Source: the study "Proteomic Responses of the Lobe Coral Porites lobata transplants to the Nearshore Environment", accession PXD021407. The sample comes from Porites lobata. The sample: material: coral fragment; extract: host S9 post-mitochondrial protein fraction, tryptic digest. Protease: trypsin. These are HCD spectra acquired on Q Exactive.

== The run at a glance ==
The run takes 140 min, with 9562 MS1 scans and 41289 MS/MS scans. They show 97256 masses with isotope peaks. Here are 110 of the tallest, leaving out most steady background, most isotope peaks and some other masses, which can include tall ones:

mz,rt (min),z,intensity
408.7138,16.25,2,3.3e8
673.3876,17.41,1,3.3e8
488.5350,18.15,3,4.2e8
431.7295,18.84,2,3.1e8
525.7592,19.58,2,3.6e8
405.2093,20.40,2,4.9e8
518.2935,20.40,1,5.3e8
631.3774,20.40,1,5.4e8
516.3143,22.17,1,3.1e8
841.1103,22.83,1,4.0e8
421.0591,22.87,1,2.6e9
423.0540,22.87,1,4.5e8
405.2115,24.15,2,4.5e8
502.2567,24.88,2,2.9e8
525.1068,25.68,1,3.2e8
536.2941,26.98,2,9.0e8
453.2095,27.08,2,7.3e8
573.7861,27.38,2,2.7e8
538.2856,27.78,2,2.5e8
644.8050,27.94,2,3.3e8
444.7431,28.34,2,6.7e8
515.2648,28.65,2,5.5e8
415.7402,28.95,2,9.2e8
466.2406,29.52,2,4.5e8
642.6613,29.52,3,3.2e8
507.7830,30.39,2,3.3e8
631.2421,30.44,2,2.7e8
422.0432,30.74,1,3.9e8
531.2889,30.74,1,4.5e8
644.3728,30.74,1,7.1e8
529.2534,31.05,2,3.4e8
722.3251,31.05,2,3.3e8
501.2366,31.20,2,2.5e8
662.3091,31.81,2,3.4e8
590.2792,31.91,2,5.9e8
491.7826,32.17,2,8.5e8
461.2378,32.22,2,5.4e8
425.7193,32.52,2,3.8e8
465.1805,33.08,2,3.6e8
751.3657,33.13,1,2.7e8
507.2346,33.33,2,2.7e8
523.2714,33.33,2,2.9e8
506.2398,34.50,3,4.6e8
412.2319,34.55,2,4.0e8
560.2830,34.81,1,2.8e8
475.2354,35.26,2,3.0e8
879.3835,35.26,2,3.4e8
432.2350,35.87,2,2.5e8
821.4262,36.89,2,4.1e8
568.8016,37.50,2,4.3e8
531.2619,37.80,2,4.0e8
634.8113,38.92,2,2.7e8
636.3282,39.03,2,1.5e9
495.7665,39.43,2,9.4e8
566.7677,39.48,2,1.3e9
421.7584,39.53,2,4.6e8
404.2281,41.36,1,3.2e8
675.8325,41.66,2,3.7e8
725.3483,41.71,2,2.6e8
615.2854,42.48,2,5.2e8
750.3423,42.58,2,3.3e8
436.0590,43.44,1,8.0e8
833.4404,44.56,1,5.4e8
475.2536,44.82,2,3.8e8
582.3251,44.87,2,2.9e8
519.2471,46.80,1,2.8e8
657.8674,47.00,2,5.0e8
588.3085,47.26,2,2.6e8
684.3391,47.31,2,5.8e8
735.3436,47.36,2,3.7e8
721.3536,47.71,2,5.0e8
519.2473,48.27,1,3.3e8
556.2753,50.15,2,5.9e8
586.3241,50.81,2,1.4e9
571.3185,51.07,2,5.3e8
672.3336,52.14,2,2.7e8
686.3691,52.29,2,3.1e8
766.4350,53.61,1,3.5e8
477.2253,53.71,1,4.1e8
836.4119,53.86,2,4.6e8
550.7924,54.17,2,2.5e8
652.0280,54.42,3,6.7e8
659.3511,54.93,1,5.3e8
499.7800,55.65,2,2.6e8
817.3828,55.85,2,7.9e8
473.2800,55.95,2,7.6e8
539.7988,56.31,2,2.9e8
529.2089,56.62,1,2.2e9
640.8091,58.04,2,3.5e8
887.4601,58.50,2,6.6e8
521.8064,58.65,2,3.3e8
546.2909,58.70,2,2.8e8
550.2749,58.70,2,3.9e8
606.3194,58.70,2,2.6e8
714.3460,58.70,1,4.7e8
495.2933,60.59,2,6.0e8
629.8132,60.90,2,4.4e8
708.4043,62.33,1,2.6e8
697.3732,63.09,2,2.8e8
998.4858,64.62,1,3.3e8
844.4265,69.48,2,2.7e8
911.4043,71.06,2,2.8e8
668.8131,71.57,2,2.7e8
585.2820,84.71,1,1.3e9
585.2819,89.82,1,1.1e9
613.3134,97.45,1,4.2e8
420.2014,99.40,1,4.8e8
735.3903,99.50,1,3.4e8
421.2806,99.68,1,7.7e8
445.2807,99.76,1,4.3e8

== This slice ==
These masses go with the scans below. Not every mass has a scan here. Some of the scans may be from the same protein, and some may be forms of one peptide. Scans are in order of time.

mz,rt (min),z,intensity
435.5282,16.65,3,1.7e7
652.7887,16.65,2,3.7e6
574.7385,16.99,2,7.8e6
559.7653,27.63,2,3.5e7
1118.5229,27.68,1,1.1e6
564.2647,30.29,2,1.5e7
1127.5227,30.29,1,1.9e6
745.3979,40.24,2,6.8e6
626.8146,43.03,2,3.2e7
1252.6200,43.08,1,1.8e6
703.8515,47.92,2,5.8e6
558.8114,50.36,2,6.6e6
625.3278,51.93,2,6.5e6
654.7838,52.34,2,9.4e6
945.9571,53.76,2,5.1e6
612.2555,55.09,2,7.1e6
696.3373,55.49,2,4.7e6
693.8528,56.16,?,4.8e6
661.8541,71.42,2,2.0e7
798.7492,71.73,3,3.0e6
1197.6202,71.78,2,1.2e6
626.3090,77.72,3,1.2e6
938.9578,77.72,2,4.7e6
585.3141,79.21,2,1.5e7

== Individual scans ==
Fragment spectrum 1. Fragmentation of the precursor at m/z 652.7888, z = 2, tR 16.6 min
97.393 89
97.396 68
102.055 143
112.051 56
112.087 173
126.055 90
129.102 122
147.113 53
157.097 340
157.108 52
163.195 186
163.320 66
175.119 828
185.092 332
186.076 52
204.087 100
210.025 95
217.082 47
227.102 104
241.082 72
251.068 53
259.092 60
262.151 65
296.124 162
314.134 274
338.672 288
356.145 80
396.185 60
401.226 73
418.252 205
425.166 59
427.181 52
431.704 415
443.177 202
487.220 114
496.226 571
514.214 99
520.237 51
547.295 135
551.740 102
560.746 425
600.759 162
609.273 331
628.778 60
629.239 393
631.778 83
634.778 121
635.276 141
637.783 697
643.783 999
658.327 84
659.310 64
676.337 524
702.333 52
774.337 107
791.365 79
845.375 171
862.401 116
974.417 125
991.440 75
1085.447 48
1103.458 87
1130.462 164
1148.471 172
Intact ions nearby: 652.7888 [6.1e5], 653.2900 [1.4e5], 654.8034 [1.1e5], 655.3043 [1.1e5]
Matched peaks: y1+ 175.12, y3+ 418.25, y4+ 547.30, y5+ 676.34, y5++ 338.67, y6+ 791.37, y6++ 396.19, y7+ 862.40, y7++ 431.70, y8+ 991.44, y8++ 496.23, y9++ 560.75, y10++ 609.27, b2+ 185.09, b3+ 314.13, b4+ 443.18, b5+ 514.21, b6+ 629.24, b10+ 1130.46, y1-H2O+ 157.11, y3-NH3+ 401.23, y5-H2O+ 658.33, y5-NH3+ 659.31, y6-NH3+ 774.34, y7-NH3+ 845.38, y8-NH3+ 974.42, y8-H2O++ 487.22, y9-NH3+ 1103.46, y9-H2O++ 551.74, y10-NH3++ 600.76, b3-H2O+ 296.12, b4-H2O+ 425.17, a2+ 157.10, precursor-H2O++ 643.78, int(ES) 217.08, int(PE) 227.10, int(EE-H2O) 241.08, int(EE) 259.09, int(PEE) 356.15, int(PEEA) 427.18, imm(E) 102.06, imm(R-NH3) 112.09
Call: SPEEADEESRR - confident, 99%
From: Asparagine synthetase [glutamine-hydrolyzing] (PLOB_00033941, A0ABN8P4I4)

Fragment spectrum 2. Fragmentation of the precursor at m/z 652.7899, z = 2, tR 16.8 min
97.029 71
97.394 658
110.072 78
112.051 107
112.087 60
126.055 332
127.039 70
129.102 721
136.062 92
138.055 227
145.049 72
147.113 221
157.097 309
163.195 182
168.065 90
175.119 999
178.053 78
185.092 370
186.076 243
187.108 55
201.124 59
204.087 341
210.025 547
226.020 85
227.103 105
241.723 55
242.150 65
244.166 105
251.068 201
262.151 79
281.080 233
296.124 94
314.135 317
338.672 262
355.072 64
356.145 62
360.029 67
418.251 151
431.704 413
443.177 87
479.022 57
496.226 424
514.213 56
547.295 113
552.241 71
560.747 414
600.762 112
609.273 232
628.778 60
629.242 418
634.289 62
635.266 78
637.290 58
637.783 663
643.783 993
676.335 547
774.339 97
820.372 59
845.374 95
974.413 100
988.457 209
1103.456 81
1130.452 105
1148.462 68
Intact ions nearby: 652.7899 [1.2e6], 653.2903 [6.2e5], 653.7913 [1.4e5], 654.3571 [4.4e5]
The same precursor as scan 1 and at about the same time. The peaks in common include scan 1's y3+, y4+, y5+, y5++, y7++, y8++, y9++ and y10++.
Matched peaks: y1+ 175.12, y3+ 418.25, y4+ 547.30, y5+ 676.34, y5++ 338.67, y7++ 431.70, y8++ 496.23, y9++ 560.75, y10++ 609.27, b2+ 185.09, b3+ 314.14, b4+ 443.18, b5+ 514.21, b6+ 629.24, b10+ 1130.45, y6-NH3+ 774.34, y7-NH3+ 845.37, y8-NH3+ 974.41, y9-NH3+ 1103.46, y10-NH3++ 600.76, b3-H2O+ 296.12, a2+ 157.10, precursor-H2O++ 643.78, int(PE) 227.10, int(PEE) 356.15, imm(R-NH3) 112.09
Call: SPEEADEESRR - confident, 99%
From: Asparagine synthetase [glutamine-hydrolyzing] (PLOB_00033941, A0ABN8P4I4)

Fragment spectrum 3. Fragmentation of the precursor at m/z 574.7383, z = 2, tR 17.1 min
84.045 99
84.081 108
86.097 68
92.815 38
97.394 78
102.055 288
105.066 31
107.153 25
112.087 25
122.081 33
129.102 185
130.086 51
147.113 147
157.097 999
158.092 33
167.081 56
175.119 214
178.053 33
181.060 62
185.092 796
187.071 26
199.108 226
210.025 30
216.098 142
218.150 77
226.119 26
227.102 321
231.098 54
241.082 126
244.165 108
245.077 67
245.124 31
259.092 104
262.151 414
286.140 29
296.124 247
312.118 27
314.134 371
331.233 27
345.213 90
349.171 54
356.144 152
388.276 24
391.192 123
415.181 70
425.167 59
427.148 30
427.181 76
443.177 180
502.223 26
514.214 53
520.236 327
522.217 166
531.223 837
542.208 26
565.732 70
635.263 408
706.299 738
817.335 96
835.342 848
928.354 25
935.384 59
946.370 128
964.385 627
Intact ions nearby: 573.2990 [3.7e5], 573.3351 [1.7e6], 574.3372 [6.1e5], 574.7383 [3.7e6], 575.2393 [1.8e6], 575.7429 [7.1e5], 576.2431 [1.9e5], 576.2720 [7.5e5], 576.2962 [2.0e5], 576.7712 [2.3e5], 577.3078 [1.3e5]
Against scan 1, the neutral mass is about 156.10 Da lighter. Recurring here: scan 1's b2+, b3+, b4+, b5+ and y1+. Shifted by that mass: that scan's y3+ to 262.15 (y2+ here), y4+ to 391.19 (y3+ here), y5+ to 520.24 (y4+ here), y6+ to 635.26 (y5+ here), y7+ to 706.30 (y6+ here).
Matched peaks: y1+ 175.12, y2+ 262.15, y3+ 391.19, y4+ 520.24, y5+ 635.26, y6+ 706.30, y7+ 835.34, y8+ 964.39, y9++ 531.22, b2+ 185.09, b3+ 314.13, b4+ 443.18, b5+ 514.21, y1-NH3+ 158.09, y2-NH3+ 245.12, y4-H2O+ 502.22, y7-H2O+ 817.34, y8-H2O+ 946.37, y9-H2O++ 522.22, b2-H2O+ 167.08, b3-H2O+ 296.12, b4-H2O+ 425.17, a2+ 157.10, a3+ 286.14, a4+ 415.18, precursor-H2O++ 565.73, int(AD) 187.07, int(PE-CO) 199.11, int(PE) 227.10, int(EE-CO) 231.10, int(EE-H2O) 241.08, int(DE) 245.08, int(EE) 259.09, int(PEE) 356.14, int(PEEA) 427.18, int(PEEAD) 542.21, imm(E-H2O) 84.05, imm(E) 102.06, imm(R-NH3) 112.09
Call: SPEEADEESR - confident, 99%
From: Asparagine synthetase [glutamine-hydrolyzing] (PLOB_00033941, A0ABN8P4I4)

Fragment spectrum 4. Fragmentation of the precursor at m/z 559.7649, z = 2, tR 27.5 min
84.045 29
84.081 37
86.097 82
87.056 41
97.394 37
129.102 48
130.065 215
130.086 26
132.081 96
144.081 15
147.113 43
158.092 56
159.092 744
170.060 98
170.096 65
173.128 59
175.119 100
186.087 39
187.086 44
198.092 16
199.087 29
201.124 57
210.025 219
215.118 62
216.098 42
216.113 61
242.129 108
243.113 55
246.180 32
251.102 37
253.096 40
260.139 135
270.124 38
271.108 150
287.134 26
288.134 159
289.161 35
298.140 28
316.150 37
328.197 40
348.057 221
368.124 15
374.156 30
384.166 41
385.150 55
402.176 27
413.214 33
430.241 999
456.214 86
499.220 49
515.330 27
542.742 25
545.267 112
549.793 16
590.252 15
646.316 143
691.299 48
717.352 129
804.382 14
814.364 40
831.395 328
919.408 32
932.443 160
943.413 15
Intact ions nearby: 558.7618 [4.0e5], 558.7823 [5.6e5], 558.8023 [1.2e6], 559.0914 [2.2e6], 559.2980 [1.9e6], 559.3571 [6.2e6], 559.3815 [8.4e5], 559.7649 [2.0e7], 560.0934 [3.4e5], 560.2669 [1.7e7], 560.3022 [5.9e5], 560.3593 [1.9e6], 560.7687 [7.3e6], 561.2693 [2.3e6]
Matched peaks: y1+ 175.12, y4+ 430.24, y5+ 545.27, y6+ 646.32, y7+ 717.35, y8+ 831.40, y9+ 932.44, b2+ 288.13, b3+ 402.18, y1-NH3+ 158.09, y4-NH3+ 413.21, y8-NH3+ 814.36, b2-H2O+ 270.12, b3-H2O+ 384.17, b3-NH3+ 385.15, a2+ 260.14, int(NA) 186.09, int(TN) 216.10, int(TNA) 287.13, imm(N) 87.06, imm(W) 159.09
Call: WTNATDPSAR - confident, 99%
From: Asparagine synthetase [glutamine-hydrolyzing] (PLOB_00033941, A0ABN8P4I4)

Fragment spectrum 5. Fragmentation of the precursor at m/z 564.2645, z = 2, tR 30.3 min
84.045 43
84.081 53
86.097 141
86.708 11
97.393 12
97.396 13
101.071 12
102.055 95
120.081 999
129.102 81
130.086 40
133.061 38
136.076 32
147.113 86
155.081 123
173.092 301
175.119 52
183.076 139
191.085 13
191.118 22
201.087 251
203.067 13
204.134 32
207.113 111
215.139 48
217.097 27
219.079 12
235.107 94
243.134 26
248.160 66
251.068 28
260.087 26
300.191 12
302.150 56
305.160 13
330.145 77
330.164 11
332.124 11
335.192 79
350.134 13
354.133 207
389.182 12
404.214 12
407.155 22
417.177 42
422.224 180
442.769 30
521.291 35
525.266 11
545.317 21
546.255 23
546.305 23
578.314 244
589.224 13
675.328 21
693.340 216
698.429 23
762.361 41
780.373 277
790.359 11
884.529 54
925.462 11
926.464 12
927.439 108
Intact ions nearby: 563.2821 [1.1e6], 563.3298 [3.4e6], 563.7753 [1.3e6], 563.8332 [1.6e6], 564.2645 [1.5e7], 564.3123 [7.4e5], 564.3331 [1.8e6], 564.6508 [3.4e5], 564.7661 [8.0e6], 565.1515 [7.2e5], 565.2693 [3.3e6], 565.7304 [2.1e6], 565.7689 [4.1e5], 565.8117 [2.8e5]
Matched peaks: y1+ 147.11, y2+ 248.16, y3+ 335.19, y4+ 422.22, y5+ 521.29, y6+ 578.31, y7+ 693.34, y8+ 780.37, y9+ 927.44, b2+ 201.09, y1-H2O+ 129.10, y1-NH3+ 130.09, y4-H2O+ 404.21, y7-H2O+ 675.33, y8-H2O+ 762.36, b2-H2O+ 183.08, b3-H2O+ 330.15, b4-H2O+ 417.18, b6-H2O+ 589.22, a1+ 102.06, a2+ 173.09, int(SD) 203.07, int(FS-CO) 207.11, int(FS-H2O) 217.10, int(FS) 235.11, int(SDG) 260.09, int(FSD-H2O) 332.12, int(FSD) 350.13, int(FSDG) 407.16, imm(E-H2O) 84.05, imm(K-NH3) 84.08, imm(F) 120.08
Call: EAFSDGVSSTK - confident, 99%
From: Asparagine synthetase [glutamine-hydrolyzing] (PLOB_00033941, A0ABN8P4I4)

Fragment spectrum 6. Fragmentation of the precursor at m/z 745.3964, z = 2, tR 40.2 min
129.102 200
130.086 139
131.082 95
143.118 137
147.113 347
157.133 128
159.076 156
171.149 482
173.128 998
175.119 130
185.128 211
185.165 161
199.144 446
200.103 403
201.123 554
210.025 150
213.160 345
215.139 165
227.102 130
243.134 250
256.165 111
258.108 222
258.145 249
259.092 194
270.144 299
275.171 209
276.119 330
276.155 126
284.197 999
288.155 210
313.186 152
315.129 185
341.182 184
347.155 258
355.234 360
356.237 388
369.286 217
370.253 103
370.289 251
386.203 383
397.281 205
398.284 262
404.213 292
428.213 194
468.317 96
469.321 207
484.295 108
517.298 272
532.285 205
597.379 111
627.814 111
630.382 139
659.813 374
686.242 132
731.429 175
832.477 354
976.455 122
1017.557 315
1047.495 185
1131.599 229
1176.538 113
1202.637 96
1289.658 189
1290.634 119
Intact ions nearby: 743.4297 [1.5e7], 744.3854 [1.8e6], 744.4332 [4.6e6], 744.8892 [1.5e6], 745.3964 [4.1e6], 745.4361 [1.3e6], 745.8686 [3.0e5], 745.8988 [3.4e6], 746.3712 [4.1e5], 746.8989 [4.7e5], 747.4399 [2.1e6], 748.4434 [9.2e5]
Matched peaks: y1+ 147.11, y2+ 275.17, y3+ 404.21, y4+ 517.30, y5+ 630.38, y6+ 731.43, y7+ 832.48, y9+ 1017.56, y10+ 1131.60, y11+ 1202.64, y12+ 1289.66, b2+ 201.12, b3+ 288.16, y1-H2O+ 129.10, y1-NH3+ 130.09, y2-NH3+ 258.15, y3-H2O+ 386.20, b3-H2O+ 270.14, b4-H2O+ 341.18, a2+ 173.13
Call: SLSANGQTTLIEQK - confident, 99%
From: Asparagine synthetase [glutamine-hydrolyzing] (PLOB_00033941, A0ABN8P4I4)

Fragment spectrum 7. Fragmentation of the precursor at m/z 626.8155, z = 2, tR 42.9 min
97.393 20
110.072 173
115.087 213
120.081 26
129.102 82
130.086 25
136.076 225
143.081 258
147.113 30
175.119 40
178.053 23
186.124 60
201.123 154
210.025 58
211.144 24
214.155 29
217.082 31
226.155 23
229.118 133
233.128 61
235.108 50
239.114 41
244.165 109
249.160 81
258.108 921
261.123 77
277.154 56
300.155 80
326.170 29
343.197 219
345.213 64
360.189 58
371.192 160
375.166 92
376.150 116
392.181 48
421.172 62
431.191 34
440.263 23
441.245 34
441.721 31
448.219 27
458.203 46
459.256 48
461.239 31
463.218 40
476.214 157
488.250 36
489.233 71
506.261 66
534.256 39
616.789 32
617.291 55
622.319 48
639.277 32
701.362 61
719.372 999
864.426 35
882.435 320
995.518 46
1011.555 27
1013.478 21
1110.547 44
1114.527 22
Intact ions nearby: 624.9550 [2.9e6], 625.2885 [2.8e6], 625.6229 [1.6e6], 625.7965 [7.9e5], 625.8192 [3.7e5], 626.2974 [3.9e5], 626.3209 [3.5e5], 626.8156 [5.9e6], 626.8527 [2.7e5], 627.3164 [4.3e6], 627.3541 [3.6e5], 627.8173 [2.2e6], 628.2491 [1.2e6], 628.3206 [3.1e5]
Matched peaks: y1+ 147.11, y2+ 244.17, y3+ 345.21, y4+ 459.26, y5+ 622.32, y6+ 719.37, y6++ 360.19, y7+ 882.44, y7++ 441.72, y8+ 995.52, y9+ 1110.55, b2+ 143.08, b3+ 258.11, b4+ 371.19, b5+ 534.26, y1-H2O+ 129.10, y1-NH3+ 130.09, y2-H2O+ 226.16, y4-H2O+ 441.25, y6-H2O+ 701.36, y7-H2O+ 864.43, a2+ 115.09, a4+ 343.20, a5+ 506.26, int(DL-CO) 201.12, int(DL) 229.12, int(YP-CO) 233.13, int(LY-CO) 249.16, int(YP) 261.12, int(LY) 277.15, int(ADL) 300.16, int(PYN) 375.17, int(DLY) 392.18, int(ADLY) 463.22, int(PYNT) 476.21, int(DLYP) 489.23, imm(Y) 136.08
Call: AADLYPYNTPK - confident, 99%
From: Asparagine synthetase [glutamine-hydrolyzing] (PLOB_00033941, A0ABN8P4I4)

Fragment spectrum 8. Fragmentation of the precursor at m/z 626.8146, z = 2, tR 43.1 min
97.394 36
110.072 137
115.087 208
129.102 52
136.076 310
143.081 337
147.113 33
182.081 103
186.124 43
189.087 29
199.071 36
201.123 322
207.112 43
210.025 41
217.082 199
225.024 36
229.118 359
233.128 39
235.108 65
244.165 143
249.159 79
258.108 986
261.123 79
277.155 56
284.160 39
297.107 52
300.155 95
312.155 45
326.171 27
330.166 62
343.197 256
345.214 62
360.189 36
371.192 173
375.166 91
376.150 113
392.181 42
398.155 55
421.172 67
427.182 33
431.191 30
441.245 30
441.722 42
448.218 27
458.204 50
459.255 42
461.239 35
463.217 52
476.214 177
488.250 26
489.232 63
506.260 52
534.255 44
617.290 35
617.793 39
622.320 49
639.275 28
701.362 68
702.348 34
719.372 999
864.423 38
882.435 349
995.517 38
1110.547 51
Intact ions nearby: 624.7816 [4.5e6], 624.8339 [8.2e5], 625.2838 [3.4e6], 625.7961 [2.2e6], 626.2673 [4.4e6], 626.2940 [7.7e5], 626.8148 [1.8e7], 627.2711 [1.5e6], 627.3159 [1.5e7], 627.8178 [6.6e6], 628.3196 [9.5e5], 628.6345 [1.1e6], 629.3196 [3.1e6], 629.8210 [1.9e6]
The same precursor as scan 7 and at about the same time. Shared peaks include that scan's y4+, y5+, y6+, y6++, y7+, y7++, y8+ and y9+.
Matched peaks: y1+ 147.11, y2+ 244.17, y3+ 345.21, y4+ 459.26, y5+ 622.32, y6+ 719.37, y6++ 360.19, y7+ 882.44, y7++ 441.72, y8+ 995.52, y9+ 1110.55, b2+ 143.08, b3+ 258.11, b4+ 371.19, b5+ 534.26, y1-H2O+ 129.10, y4-H2O+ 441.25, y6-H2O+ 701.36, y6-NH3+ 702.35, y7-H2O+ 864.42, a2+ 115.09, a4+ 343.20, a5+ 506.26, int(DL-CO) 201.12, int(DL) 229.12, int(YP-CO) 233.13, int(LY-CO) 249.16, int(YP) 261.12, int(LY) 277.16, int(ADL) 300.16, int(PYN) 375.17, int(DLY) 392.18, int(ADLY) 463.22, int(PYNT) 476.21, int(DLYP) 489.23, imm(Y) 136.08
Call: AADLYPYNTPK - confident, 99%
From: Asparagine synthetase [glutamine-hydrolyzing] (PLOB_00033941, A0ABN8P4I4)

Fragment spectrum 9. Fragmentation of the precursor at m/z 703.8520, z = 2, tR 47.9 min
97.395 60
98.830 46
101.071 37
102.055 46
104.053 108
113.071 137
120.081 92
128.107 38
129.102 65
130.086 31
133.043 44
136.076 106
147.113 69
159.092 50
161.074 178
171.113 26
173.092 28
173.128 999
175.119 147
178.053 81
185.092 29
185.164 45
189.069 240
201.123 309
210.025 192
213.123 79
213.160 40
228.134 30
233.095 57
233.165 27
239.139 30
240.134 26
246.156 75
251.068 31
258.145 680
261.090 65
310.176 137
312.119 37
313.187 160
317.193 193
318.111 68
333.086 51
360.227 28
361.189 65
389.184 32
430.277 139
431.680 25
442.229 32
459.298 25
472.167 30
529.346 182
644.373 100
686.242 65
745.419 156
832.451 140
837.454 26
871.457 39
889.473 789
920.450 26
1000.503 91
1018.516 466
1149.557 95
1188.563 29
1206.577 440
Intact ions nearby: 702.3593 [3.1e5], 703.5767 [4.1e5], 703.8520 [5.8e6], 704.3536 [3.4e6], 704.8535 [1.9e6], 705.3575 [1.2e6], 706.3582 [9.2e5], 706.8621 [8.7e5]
Matched peaks: y1+ 175.12, y2+ 246.16, y3+ 317.19, y4+ 430.28, y5+ 529.35, y6+ 644.37, y7+ 745.42, y8+ 832.45, y9+ 889.47, y10+ 1018.52, y11+ 1149.56, y12+ 1206.58, b2+ 201.12, b3+ 258.15, b4+ 389.18, y9-H2O+ 871.46, y10-H2O+ 1000.50, y12-H2O+ 1188.56, b3-H2O+ 240.13, a2+ 173.13, a4+ 361.19, int(GM-CO) 161.07, int(IG) 171.11, int(VI-CO) 185.16, int(GM) 189.07, int(VI) 213.16, int(ME-CO) 233.10, int(ME) 261.09, int(GME) 318.11, imm(E) 102.06, imm(M) 104.05
Call: SIGMEGSTDVIAAR - confident, 99%
From: Asparagine synthetase [glutamine-hydrolyzing] (PLOB_00033941, A0ABN8P4I4)

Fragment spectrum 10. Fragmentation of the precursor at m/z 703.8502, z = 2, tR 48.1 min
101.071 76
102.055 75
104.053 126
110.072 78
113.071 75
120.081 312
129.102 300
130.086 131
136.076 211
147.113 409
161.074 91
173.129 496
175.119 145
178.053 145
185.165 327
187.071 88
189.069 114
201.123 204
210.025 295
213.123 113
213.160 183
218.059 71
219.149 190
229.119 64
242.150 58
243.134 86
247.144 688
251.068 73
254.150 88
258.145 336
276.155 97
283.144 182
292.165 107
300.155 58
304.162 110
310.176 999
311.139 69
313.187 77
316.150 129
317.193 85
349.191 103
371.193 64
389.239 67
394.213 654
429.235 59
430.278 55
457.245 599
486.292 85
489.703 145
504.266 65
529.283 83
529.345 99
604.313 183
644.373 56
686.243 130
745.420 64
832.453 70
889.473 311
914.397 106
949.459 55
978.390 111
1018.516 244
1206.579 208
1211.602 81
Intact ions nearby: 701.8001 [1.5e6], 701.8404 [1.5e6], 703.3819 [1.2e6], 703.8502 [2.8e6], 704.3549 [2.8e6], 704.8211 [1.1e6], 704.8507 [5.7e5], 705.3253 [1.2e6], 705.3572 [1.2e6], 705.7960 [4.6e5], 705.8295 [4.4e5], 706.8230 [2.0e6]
The same precursor as scan 9 and at about the same time. Recurring here: that scan's y4+, y5+, y6+, y7+, y8+, y9+, y10+ and y12+.
Matched peaks: y1+ 175.12, y3+ 317.19, y4+ 430.28, y5+ 529.35, y6+ 644.37, y7+ 745.42, y8+ 832.45, y9+ 889.47, y10+ 1018.52, y12+ 1206.58, b2+ 201.12, b3+ 258.15, a2+ 173.13, int(TDV) 316.15, int(TDVI) 429.24, imm(E) 102.06, imm(M) 104.05
Call: SIGMEGSTDVIAAR - confident, 99%
From: Asparagine synthetase [glutamine-hydrolyzing] (PLOB_00033941, A0ABN8P4I4)

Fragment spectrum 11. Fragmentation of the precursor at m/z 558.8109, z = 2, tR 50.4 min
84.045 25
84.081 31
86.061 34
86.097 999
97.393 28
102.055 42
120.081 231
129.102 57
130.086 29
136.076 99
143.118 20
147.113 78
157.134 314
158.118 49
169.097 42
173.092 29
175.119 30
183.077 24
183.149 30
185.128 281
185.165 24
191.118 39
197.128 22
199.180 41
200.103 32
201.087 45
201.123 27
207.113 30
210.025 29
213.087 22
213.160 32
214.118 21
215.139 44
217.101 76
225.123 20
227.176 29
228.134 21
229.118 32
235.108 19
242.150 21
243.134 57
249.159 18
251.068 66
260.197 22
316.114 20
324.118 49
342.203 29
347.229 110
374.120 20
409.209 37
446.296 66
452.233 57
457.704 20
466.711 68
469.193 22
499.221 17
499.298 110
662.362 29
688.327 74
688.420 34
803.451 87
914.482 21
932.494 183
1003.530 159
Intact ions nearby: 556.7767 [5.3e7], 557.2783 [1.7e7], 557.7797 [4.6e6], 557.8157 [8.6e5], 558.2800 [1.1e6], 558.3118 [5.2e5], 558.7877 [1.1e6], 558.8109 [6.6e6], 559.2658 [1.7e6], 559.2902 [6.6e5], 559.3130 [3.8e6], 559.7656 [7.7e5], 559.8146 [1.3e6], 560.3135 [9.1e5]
Matched peaks: y1+ 147.11, y2+ 260.20, y3+ 347.23, y4+ 446.30, y6+ 688.42, y7+ 803.45, y8+ 932.49, y9+ 1003.53, b2+ 185.13, y1-H2O+ 129.10, y1-NH3+ 130.09, y8-H2O+ 914.48, a2+ 157.13, int(AE-CO) 173.09, int(AE-H2O) 183.08, int(IV-CO) 185.17, int(AE) 201.09, int(SL) 201.12, int(IV) 213.16, int(EI-CO) 215.14, int(EI-H2O) 225.12, int(EI) 243.13, int(AED) 316.11, int(EIV) 342.20, int(EDE) 374.12, imm(E-H2O) 84.05, imm(K-NH3) 84.08, imm(L/I) 86.10, imm(E) 102.06
Call: IAEDEIVSLK - confident, 99%
From: arginine--tRNA ligase (PLOB_00042876, A0ABN8N171)

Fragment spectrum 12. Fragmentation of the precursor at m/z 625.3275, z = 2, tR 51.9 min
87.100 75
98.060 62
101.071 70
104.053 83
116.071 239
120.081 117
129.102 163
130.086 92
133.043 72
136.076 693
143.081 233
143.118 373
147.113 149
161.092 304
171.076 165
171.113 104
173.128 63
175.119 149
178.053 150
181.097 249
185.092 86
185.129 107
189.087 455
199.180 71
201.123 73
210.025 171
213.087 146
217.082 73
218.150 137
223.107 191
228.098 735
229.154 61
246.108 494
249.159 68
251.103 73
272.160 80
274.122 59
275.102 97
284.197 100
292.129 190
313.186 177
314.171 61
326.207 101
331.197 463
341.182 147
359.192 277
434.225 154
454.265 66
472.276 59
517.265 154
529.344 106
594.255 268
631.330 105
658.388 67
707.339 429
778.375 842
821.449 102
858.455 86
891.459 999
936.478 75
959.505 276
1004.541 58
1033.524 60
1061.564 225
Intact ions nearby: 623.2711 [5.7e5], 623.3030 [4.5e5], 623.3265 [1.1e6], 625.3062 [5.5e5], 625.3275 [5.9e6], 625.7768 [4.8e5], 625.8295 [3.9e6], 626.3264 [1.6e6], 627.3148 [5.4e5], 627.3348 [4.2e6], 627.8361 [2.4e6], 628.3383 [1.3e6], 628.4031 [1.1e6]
Matched peaks: y1+ 147.11, y2+ 218.15, y4+ 434.23, y5+ 594.26, y6+ 707.34, y7+ 778.38, y8+ 891.46, y9+ 1004.54, y10+ 1061.56, b2+ 189.09, b3+ 246.11, b4+ 359.19, b5+ 472.28, y1-H2O+ 129.10, y1-NH3+ 130.09, y2-NH3+ 201.12, b2-H2O+ 171.08, b3-H2O+ 228.10, b4-H2O+ 341.18, b5-H2O+ 454.27, a2+ 161.09, a4+ 331.20, int(GI-CO) 143.12, int(GI) 171.11, int(LA) 185.13, int(SE) 217.08, int(TGI) 272.16, int(LC(+57.02)) 274.12, int(GIL) 284.20, imm(C(cam)) 133.04
Call: STGILALC(+57.02)SEAK - confident, 99%
From: Asparagine synthetase [glutamine-hydrolyzing] (PLOB_00033941, A0ABN8P4I4)

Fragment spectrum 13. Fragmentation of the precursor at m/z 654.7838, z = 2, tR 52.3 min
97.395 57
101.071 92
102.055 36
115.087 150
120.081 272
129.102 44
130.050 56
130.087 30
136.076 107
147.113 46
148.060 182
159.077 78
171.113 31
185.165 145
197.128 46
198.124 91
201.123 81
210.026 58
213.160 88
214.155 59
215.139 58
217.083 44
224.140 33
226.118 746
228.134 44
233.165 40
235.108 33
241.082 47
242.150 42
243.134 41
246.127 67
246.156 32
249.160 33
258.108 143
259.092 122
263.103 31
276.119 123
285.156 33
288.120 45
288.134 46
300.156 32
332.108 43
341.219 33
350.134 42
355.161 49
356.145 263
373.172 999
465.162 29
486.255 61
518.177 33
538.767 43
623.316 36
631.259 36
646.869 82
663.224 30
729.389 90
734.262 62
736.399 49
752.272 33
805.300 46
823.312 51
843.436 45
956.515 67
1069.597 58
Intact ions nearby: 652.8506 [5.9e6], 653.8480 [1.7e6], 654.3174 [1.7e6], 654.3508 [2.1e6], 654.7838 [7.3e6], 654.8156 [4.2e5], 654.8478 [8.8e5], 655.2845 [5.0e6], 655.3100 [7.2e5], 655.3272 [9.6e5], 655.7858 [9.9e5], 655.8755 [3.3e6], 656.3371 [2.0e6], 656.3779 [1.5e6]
Matched peaks: y1+ 148.06, y2+ 276.12, y3+ 373.17, y4+ 486.26, b2+ 159.08, b7+ 752.27, b8+ 823.31, y1-H2O+ 130.05, y2-H2O+ 258.11, y2-NH3+ 259.09, y3-H2O+ 355.16, y3-NH3+ 356.15, b3-H2O+ 288.13, b7-H2O+ 734.26, b8-H2O+ 805.30, int(PQ-CO) 198.12, int(DT) 217.08, int(PQ) 226.12, int(SF) 235.11, int(FD) 263.10, int(TDA) 288.12, int(DAL) 300.16, int(DDT) 332.11, int(SFD) 350.13, int(SFDD) 465.16, imm(Q) 101.07, imm(E) 102.06, imm(F) 120.08
Call: ASFDDTDALPQE - confident, 99%
From: Asparagine synthetase [glutamine-hydrolyzing] (PLOB_00033941, A0ABN8P4I4)

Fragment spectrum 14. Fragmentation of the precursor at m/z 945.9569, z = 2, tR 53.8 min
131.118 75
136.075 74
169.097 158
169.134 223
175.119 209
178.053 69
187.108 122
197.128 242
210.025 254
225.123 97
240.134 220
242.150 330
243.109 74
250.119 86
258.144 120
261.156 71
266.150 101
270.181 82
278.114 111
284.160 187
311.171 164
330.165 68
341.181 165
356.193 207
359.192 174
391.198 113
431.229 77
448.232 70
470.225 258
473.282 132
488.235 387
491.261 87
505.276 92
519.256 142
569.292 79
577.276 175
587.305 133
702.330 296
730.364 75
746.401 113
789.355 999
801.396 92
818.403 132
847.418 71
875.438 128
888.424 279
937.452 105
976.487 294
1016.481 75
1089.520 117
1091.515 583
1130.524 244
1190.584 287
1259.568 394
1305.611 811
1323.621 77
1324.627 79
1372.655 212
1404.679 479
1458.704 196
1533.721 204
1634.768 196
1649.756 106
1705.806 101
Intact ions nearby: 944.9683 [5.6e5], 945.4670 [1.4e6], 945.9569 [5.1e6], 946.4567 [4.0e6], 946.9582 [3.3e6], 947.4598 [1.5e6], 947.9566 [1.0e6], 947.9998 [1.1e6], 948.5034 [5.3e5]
Matched peaks: y1+ 175.12, y4+ 448.23, y5+ 577.28, y7+ 789.36, y8+ 888.42, y9+ 1016.48, y10+ 1130.52, y11+ 1259.57, y12+ 1372.66, y14+ 1649.76, b2+ 242.15, b3+ 356.19, b4+ 519.26, b2-NH3+ 225.12, a4+ 491.26, int(NYI) 391.20, imm(Y) 136.08
Call: LQNYIENQVPDEAMAR - confident, 99%
From: Asparagine synthetase [glutamine-hydrolyzing] (PLOB_00033941, A0ABN8P4I4)

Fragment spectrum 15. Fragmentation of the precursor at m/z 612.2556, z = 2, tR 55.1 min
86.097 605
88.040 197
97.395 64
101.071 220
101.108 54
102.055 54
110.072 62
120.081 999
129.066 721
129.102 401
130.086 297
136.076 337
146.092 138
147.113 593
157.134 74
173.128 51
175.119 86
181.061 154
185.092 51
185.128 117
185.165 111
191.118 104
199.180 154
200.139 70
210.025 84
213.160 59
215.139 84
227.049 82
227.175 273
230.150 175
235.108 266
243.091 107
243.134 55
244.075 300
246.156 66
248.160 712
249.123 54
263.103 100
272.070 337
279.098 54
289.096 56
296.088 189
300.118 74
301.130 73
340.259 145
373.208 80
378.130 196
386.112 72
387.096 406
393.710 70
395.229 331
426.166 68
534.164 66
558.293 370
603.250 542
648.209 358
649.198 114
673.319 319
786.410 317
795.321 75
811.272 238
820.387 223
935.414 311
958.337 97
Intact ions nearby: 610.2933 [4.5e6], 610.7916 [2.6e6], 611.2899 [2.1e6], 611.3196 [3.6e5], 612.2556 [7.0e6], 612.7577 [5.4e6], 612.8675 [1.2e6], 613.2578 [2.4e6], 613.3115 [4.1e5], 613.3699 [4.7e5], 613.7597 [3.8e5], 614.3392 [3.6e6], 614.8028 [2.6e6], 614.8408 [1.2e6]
Matched peaks: y1+ 147.11, y2+ 248.16, y3+ 395.23, y4+ 558.29, y5+ 673.32, y6+ 820.39, y7+ 935.41, b2+ 289.10, y1-H2O+ 129.10, y1-NH3+ 130.09, y2-H2O+ 230.15, b2-NH3+ 272.07, b3-H2O+ 386.11, b3-NH3+ 387.10, b4-NH3+ 534.16, b5-H2O+ 648.21, b5-NH3+ 649.20, b6-H2O+ 811.27, b7-H2O+ 958.34, a1+ 101.07, precursor-H2O++ 603.25, int(DF-CO) 235.11, int(FT) 249.12, int(DF) 263.10, int(DY) 279.10, int(DFD) 378.13, int(FDY) 426.17, imm(D) 88.04, imm(K) 101.11, imm(F) 120.08, imm(Y) 136.08
Call: QC(+57.02)DFDYFTK - confident, 99%
From: Asparagine synthetase [glutamine-hydrolyzing] (PLOB_00033941, A0ABN8P4I4)

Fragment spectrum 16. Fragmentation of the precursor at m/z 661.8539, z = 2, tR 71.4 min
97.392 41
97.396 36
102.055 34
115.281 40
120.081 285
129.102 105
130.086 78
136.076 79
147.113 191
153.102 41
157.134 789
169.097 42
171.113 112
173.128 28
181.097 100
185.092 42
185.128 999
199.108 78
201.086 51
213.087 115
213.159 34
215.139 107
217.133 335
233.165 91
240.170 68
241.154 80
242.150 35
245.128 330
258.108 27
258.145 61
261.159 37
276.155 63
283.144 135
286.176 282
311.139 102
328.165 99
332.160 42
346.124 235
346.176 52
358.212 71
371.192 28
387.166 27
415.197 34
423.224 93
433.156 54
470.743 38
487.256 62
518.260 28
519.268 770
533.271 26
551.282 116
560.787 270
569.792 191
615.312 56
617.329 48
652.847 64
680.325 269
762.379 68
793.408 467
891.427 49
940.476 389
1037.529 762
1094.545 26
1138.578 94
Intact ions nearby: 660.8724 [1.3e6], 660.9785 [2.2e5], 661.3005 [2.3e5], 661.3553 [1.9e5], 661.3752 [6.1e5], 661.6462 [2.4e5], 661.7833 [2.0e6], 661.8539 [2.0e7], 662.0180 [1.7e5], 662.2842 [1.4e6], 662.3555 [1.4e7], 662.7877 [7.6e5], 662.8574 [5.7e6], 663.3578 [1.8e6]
Matched peaks: y1+ 147.11, y2+ 276.16, y3+ 423.22, y4+ 551.28, y5+ 680.33, y6+ 793.41, y7+ 940.48, y7++ 470.74, y8+ 1037.53, y8++ 519.27, y9+ 1138.58, y9++ 569.79, b2+ 185.13, b3+ 286.18, y1-H2O+ 129.10, y1-NH3+ 130.09, y2-H2O+ 258.15, y4-H2O+ 533.27, y9-H2O++ 560.79, y10-H2O++ 617.33, a2+ 157.13, precursor-H2O++ 652.85, int(TP-CO) 171.11, int(TP-H2O) 181.10, int(TP) 199.11, int(LT) 215.14, int(PF-CO) 217.13, int(FI-CO) 233.17, int(PF) 245.13, int(EQ) 258.11, int(FI) 261.16, int(TPF-H2O) 328.17, int(TPF) 346.18, int(PFI) 358.21, int(IEQ) 371.19, int(PFIE) 487.26, int(FIEQ) 518.26, int(PFIEQ) 615.31, int(PFIEQF) 762.38, imm(E) 102.06, imm(F) 120.08
Call: ALTPFIEQFEK - confident, 99%
From: Asparagine synthetase [glutamine-hydrolyzing] (PLOB_00033941, A0ABN8P4I4)

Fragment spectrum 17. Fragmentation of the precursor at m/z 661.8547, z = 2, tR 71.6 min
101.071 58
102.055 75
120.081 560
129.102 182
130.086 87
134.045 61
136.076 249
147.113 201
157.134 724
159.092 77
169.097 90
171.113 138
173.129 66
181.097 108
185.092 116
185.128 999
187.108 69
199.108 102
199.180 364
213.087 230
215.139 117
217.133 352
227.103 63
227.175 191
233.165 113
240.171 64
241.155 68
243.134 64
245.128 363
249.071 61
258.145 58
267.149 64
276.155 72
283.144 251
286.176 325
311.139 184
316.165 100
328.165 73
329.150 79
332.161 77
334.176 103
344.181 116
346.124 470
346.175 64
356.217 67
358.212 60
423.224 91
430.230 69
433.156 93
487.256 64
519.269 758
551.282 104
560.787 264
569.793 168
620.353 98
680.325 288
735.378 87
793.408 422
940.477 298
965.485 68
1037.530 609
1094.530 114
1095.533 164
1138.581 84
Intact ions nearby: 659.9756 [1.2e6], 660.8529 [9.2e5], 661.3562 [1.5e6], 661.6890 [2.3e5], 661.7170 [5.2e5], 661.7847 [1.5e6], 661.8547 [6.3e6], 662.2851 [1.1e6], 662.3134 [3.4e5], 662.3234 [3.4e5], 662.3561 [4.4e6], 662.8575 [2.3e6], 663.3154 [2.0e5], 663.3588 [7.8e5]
Same precursor as scan 16 and at about the same time. Shared peaks include that scan's y4+, y5+, y6+, y7+, y8+, y8++, y9+ and y9++.
Matched peaks: y1+ 147.11, y2+ 276.16, y3+ 423.22, y4+ 551.28, y5+ 680.33, y6+ 793.41, y7+ 940.48, y8+ 1037.53, y8++ 519.27, y9+ 1138.58, y9++ 569.79, b2+ 185.13, b3+ 286.18, y1-H2O+ 129.10, y1-NH3+ 130.09, y2-H2O+ 258.15, y9-H2O++ 560.79, a2+ 157.13, int(TP-CO) 171.11, int(TP-H2O) 181.10, int(TP) 199.11, int(LT) 215.14, int(PF-CO) 217.13, int(IE) 243.13, int(PF) 245.13, int(TPF-H2O) 328.17, int(TPF) 346.18, int(PFI) 358.21, int(PFIE) 487.26, imm(Q) 101.07, imm(E) 102.06, imm(F) 120.08
Call: ALTPFIEQFEK - confident, 99%
From: Asparagine synthetase [glutamine-hydrolyzing] (PLOB_00033941, A0ABN8P4I4)

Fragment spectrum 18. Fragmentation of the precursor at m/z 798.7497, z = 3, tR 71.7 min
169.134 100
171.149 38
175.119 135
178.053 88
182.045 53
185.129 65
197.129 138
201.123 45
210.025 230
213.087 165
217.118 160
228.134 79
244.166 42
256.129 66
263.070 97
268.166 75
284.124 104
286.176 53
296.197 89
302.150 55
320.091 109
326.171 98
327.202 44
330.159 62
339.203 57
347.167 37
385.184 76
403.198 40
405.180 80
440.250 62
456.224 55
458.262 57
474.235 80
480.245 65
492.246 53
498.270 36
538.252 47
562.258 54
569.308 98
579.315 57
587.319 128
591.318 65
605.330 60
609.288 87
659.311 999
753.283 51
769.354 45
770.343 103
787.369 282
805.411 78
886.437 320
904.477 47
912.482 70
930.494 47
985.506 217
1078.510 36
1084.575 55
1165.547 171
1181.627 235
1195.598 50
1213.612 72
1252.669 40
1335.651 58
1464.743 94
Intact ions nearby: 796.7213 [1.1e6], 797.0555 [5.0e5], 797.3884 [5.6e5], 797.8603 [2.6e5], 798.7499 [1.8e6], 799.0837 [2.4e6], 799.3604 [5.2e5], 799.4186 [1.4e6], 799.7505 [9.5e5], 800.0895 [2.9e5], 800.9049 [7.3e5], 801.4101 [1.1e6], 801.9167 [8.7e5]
Matched peaks: y1+ 175.12, y3+ 347.17, y5+ 562.26, y6+ 659.31, y6++ 330.16, y7+ 787.37, y8+ 886.44, y9+ 985.51, y10+ 1084.58, y11+ 1181.63, y11++ 591.32, y12+ 1252.67, y14+ 1464.74, b2+ 185.13, b3+ 286.18, b5+ 458.26, b6+ 605.33, b9+ 930.49, b12+ 1213.61, y7-H2O+ 769.35, y7-NH3+ 770.34, y7-H2O++ 385.18, b3-H2O+ 268.17, b4-H2O+ 339.20, b5-H2O+ 440.25, b6-H2O+ 587.32, b9-H2O+ 912.48, b12-H2O+ 1195.60, int(PV-CO) 169.13, int(PV) 197.13, int(PD) 213.09, int(VQ) 228.13, int(PDA) 284.12, int(PVV) 296.20, int(PDL) 326.17, int(VVQ) 327.20, int(PDAPV) 480.25, int(PDLPD) 538.25, int(PDAPVV) 579.32, int(PDLPDA) 609.29
Call: AITATFPDLPDAPVVVQPSQGDR - confident, 99%
From: arginine--tRNA ligase (PLOB_00042876, A0ABN8N171)

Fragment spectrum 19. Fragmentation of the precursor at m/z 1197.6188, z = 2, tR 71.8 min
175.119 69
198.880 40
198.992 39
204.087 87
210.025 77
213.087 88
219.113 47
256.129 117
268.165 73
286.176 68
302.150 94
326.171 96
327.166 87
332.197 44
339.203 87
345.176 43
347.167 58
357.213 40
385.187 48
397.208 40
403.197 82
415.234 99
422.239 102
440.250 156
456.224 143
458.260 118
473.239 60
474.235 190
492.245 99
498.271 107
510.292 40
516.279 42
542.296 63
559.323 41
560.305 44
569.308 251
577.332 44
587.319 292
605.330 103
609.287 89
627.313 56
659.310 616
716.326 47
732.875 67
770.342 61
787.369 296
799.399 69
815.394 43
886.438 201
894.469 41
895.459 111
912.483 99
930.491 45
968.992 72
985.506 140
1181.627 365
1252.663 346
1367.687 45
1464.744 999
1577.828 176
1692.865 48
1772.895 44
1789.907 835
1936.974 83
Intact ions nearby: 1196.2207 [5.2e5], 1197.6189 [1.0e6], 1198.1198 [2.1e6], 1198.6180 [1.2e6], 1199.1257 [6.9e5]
The same neutral mass as scan 18, in a different charge state and at about the same time. Shared peaks include scan 18's y3+, y6+, y7+, y8+, y9+, y11+, y12+ and y14+.
Matched peaks: y1+ 175.12, y3+ 347.17, y6+ 659.31, y7+ 787.37, y8+ 886.44, y9+ 985.51, y11+ 1181.63, y12+ 1252.66, y13+ 1367.69, y14+ 1464.74, y14++ 732.88, y15+ 1577.83, y16+ 1692.87, y17+ 1789.91, y17++ 895.46, y18+ 1936.97, y18++ 968.99, b3+ 286.18, b4+ 357.21, b5+ 458.26, b6+ 605.33, b9+ 930.49, y7-NH3+ 770.34, y17-NH3+ 1772.90, b3-H2O+ 268.17, b4-H2O+ 339.20, b5-H2O+ 440.25, b6-H2O+ 587.32, b8-H2O+ 799.40, b9-H2O+ 912.48, a6+ 577.33, int(PD) 213.09, int(PDL) 326.17, int(LPDA) 397.21, int(FPDL) 473.24, int(PDLPDA) 609.29
Call: AITATFPDLPDAPVVVQPSQGDR - confident, 99%
From: arginine--tRNA ligase (PLOB_00042876, A0ABN8N171)

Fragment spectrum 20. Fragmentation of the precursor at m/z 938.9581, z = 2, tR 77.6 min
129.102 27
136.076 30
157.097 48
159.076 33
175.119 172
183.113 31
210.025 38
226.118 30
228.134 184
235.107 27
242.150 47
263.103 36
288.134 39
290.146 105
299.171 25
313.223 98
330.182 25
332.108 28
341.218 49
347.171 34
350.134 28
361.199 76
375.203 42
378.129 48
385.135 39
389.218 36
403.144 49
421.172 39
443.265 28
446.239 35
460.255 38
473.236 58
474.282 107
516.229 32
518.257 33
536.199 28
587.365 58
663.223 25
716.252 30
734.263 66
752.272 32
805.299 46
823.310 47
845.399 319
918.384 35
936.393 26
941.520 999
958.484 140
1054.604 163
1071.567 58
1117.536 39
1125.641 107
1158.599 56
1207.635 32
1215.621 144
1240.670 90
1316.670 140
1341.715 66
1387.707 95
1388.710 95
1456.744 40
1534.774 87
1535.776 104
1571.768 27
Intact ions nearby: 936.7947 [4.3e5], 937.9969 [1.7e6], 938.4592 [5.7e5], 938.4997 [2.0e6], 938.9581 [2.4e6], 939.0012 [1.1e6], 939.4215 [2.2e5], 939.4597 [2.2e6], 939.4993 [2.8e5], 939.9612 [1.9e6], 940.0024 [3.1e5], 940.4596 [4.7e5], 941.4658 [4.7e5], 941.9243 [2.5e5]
Against scan 13, this peptide measures about 568.35 Da heavier. Shared peaks include that scan's b2+, b7+ and b8+. Shifted by that mass: that scan's y3+ to 941.52 (y7+ here), y4+ to 1054.60 (y8+ here).
Matched peaks: y1+ 175.12, y2+ 361.20, y3+ 474.28, y4+ 587.37, y7+ 941.52, y8+ 1054.60, y9+ 1125.64, y10+ 1240.67, y11+ 1341.72, y12+ 1456.74, y13+ 1571.77, b2+ 159.08, b4+ 421.17, b5+ 536.20, b7+ 752.27, b8+ 823.31, b9+ 936.39, b3-H2O+ 288.13, b7-H2O+ 734.26, b8-H2O+ 805.30, b9-H2O+ 918.38, int(PQ) 226.12, int(SF) 235.11, int(FD) 263.10, int(DDT) 332.11, int(SFD) 350.13, int(FDD) 378.13, int(DTDA) 403.14
Call: ASFDDTDALPQEILWR - confident, 99%
From: Asparagine synthetase [glutamine-hydrolyzing] (PLOB_00033941, A0ABN8P4I4)

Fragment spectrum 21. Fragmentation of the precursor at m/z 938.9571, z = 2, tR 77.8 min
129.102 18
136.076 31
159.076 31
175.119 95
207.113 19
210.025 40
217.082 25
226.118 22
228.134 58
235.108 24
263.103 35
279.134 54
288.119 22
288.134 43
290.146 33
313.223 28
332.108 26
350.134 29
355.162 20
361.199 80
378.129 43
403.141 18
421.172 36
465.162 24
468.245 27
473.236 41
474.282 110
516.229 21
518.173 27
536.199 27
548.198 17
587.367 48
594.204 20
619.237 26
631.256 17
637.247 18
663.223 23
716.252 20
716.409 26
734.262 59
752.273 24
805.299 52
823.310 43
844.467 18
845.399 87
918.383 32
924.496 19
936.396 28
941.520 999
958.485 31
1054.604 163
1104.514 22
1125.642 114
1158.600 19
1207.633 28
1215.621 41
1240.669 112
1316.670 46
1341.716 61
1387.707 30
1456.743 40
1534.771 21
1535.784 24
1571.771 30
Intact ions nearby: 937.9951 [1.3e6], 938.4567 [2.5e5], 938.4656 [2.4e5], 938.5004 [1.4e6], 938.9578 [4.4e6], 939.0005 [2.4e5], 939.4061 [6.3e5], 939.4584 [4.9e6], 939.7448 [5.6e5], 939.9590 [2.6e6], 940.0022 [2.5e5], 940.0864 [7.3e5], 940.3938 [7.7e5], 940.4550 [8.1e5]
Same precursor as scan 20 and at about the same time. Shared peaks include that scan's y4+, y7+, y8+, y9+, y10+, y11+, y12+ and y13+.
Matched peaks: y1+ 175.12, y2+ 361.20, y3+ 474.28, y4+ 587.37, y5+ 716.41, y6+ 844.47, y7+ 941.52, y8+ 1054.60, y9+ 1125.64, y10+ 1240.67, y11+ 1341.72, y12+ 1456.74, y13+ 1571.77, b2+ 159.08, b4+ 421.17, b5+ 536.20, b6+ 637.25, b7+ 752.27, b8+ 823.31, b9+ 936.40, y7-NH3+ 924.50, b3-H2O+ 288.13, b6-H2O+ 619.24, b7-H2O+ 734.26, b8-H2O+ 805.30, b9-H2O+ 918.38, int(SF-CO) 207.11, int(DT) 217.08, int(PQ) 226.12, int(SF) 235.11, int(FD) 263.10, int(TDA) 288.12, int(DDT) 332.11, int(SFD) 350.13, int(PQE) 355.16, int(FDD) 378.13, int(SFDD) 465.16, int(LPQE) 468.25
Call: ASFDDTDALPQEILWR - confident, 99%
From: Asparagine synthetase [glutamine-hydrolyzing] (PLOB_00033941, A0ABN8P4I4)

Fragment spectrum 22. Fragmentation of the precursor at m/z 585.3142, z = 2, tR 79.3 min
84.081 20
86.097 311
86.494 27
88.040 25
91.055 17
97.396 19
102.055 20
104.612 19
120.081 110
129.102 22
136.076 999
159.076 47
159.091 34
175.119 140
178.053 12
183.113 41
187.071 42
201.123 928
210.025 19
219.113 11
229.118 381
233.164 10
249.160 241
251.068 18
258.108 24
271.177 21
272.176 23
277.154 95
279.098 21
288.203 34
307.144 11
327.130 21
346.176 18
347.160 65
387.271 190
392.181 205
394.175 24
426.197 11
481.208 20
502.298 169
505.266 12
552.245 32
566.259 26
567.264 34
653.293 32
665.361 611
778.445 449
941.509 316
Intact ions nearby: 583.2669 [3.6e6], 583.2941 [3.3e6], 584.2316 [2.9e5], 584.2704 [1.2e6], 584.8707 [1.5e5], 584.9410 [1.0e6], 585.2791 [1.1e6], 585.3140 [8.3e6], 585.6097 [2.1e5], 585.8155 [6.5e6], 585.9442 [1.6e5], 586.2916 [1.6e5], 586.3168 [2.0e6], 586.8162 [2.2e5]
Matched peaks: y1+ 175.12, y2+ 288.20, y3+ 387.27, y4+ 502.30, y5+ 665.36, y6+ 778.45, y7+ 941.51, b2+ 229.12, b3+ 392.18, b4+ 505.27, y2-NH3+ 271.18, a1+ 88.04, a2+ 201.12, int(LY-CO) 249.16, int(LY) 277.15, int(YD) 279.10, imm(L/I) 86.10, imm(Y) 136.08
Call: DLYLYDVLR - confident, 99%
From: Asparagine synthetase [glutamine-hydrolyzing] (PLOB_00033941, A0ABN8P4I4)

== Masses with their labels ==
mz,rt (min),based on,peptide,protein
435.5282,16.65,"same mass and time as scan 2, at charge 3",SPEEADEESRR,Asparagine synthetase [glutamine-hydrolyzing] (A0ABN8P4I4)
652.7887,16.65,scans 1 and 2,SPEEADEESRR,Asparagine synthetase [glutamine-hydrolyzing] (A0ABN8P4I4)
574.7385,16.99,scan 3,SPEEADEESR,Asparagine synthetase [glutamine-hydrolyzing] (A0ABN8P4I4)
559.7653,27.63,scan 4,WTNATDPSAR,Asparagine synthetase [glutamine-hydrolyzing] (A0ABN8P4I4)
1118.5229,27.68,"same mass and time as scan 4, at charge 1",WTNATDPSAR,Asparagine synthetase [glutamine-hydrolyzing] (A0ABN8P4I4)
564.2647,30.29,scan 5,EAFSDGVSSTK,Asparagine synthetase [glutamine-hydrolyzing] (A0ABN8P4I4)
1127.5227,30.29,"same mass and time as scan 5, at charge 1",EAFSDGVSSTK,Asparagine synthetase [glutamine-hydrolyzing] (A0ABN8P4I4)
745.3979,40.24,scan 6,SLSANGQTTLIEQK,Asparagine synthetase [glutamine-hydrolyzing] (A0ABN8P4I4)
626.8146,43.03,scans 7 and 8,AADLYPYNTPK,Asparagine synthetase [glutamine-hydrolyzing] (A0ABN8P4I4)
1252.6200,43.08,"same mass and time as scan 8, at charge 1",AADLYPYNTPK,Asparagine synthetase [glutamine-hydrolyzing] (A0ABN8P4I4)
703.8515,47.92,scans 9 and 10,SIGMEGSTDVIAAR,Asparagine synthetase [glutamine-hydrolyzing] (A0ABN8P4I4)
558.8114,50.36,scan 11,IAEDEIVSLK,arginine--tRNA ligase (A0ABN8N171)
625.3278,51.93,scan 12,STGILALC(+57.02)SEAK,Asparagine synthetase [glutamine-hydrolyzing] (A0ABN8P4I4)
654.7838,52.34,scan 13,ASFDDTDALPQE,Asparagine synthetase [glutamine-hydrolyzing] (A0ABN8P4I4)
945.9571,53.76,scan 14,LQNYIENQVPDEAMAR,Asparagine synthetase [glutamine-hydrolyzing] (A0ABN8P4I4)
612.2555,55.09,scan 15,QC(+57.02)DFDYFTK,Asparagine synthetase [glutamine-hydrolyzing] (A0ABN8P4I4)
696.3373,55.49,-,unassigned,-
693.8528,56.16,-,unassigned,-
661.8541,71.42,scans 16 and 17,ALTPFIEQFEK,Asparagine synthetase [glutamine-hydrolyzing] (A0ABN8P4I4)
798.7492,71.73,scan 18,AITATFPDLPDAPVVVQPSQGDR,arginine--tRNA ligase (A0ABN8N171)
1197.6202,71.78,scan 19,AITATFPDLPDAPVVVQPSQGDR,arginine--tRNA ligase (A0ABN8N171)
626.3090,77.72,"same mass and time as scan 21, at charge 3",ASFDDTDALPQEILWR,Asparagine synthetase [glutamine-hydrolyzing] (A0ABN8P4I4)
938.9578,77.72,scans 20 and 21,ASFDDTDALPQEILWR,Asparagine synthetase [glutamine-hydrolyzing] (A0ABN8P4I4)
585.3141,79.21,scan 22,DLYLYDVLR,Asparagine synthetase [glutamine-hydrolyzing] (A0ABN8P4I4)

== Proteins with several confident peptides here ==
- Scans 1, 2, 3, 4, 5, 6, 7, 8, 9, 10, 12, 13, 14, 15, 16, 17, 20, 21 and 22: 14 peptides of Asparagine synthetase [glutamine-hydrolyzing] (PLOB_00033941, A0ABN8P4I4). These scans cover residues 567-575, 634-656, 675-688, 766-779, 861-871, 875-883, 929-944, 947-957, 966-992 and 1022-1031 of its 1038 residues.
- Scans 11, 18 and 19: 2 peptides of arginine--tRNA ligase (PLOB_00042876, A0ABN8N171). These scans cover residues 67-76 and 151-173 of its 724 residues.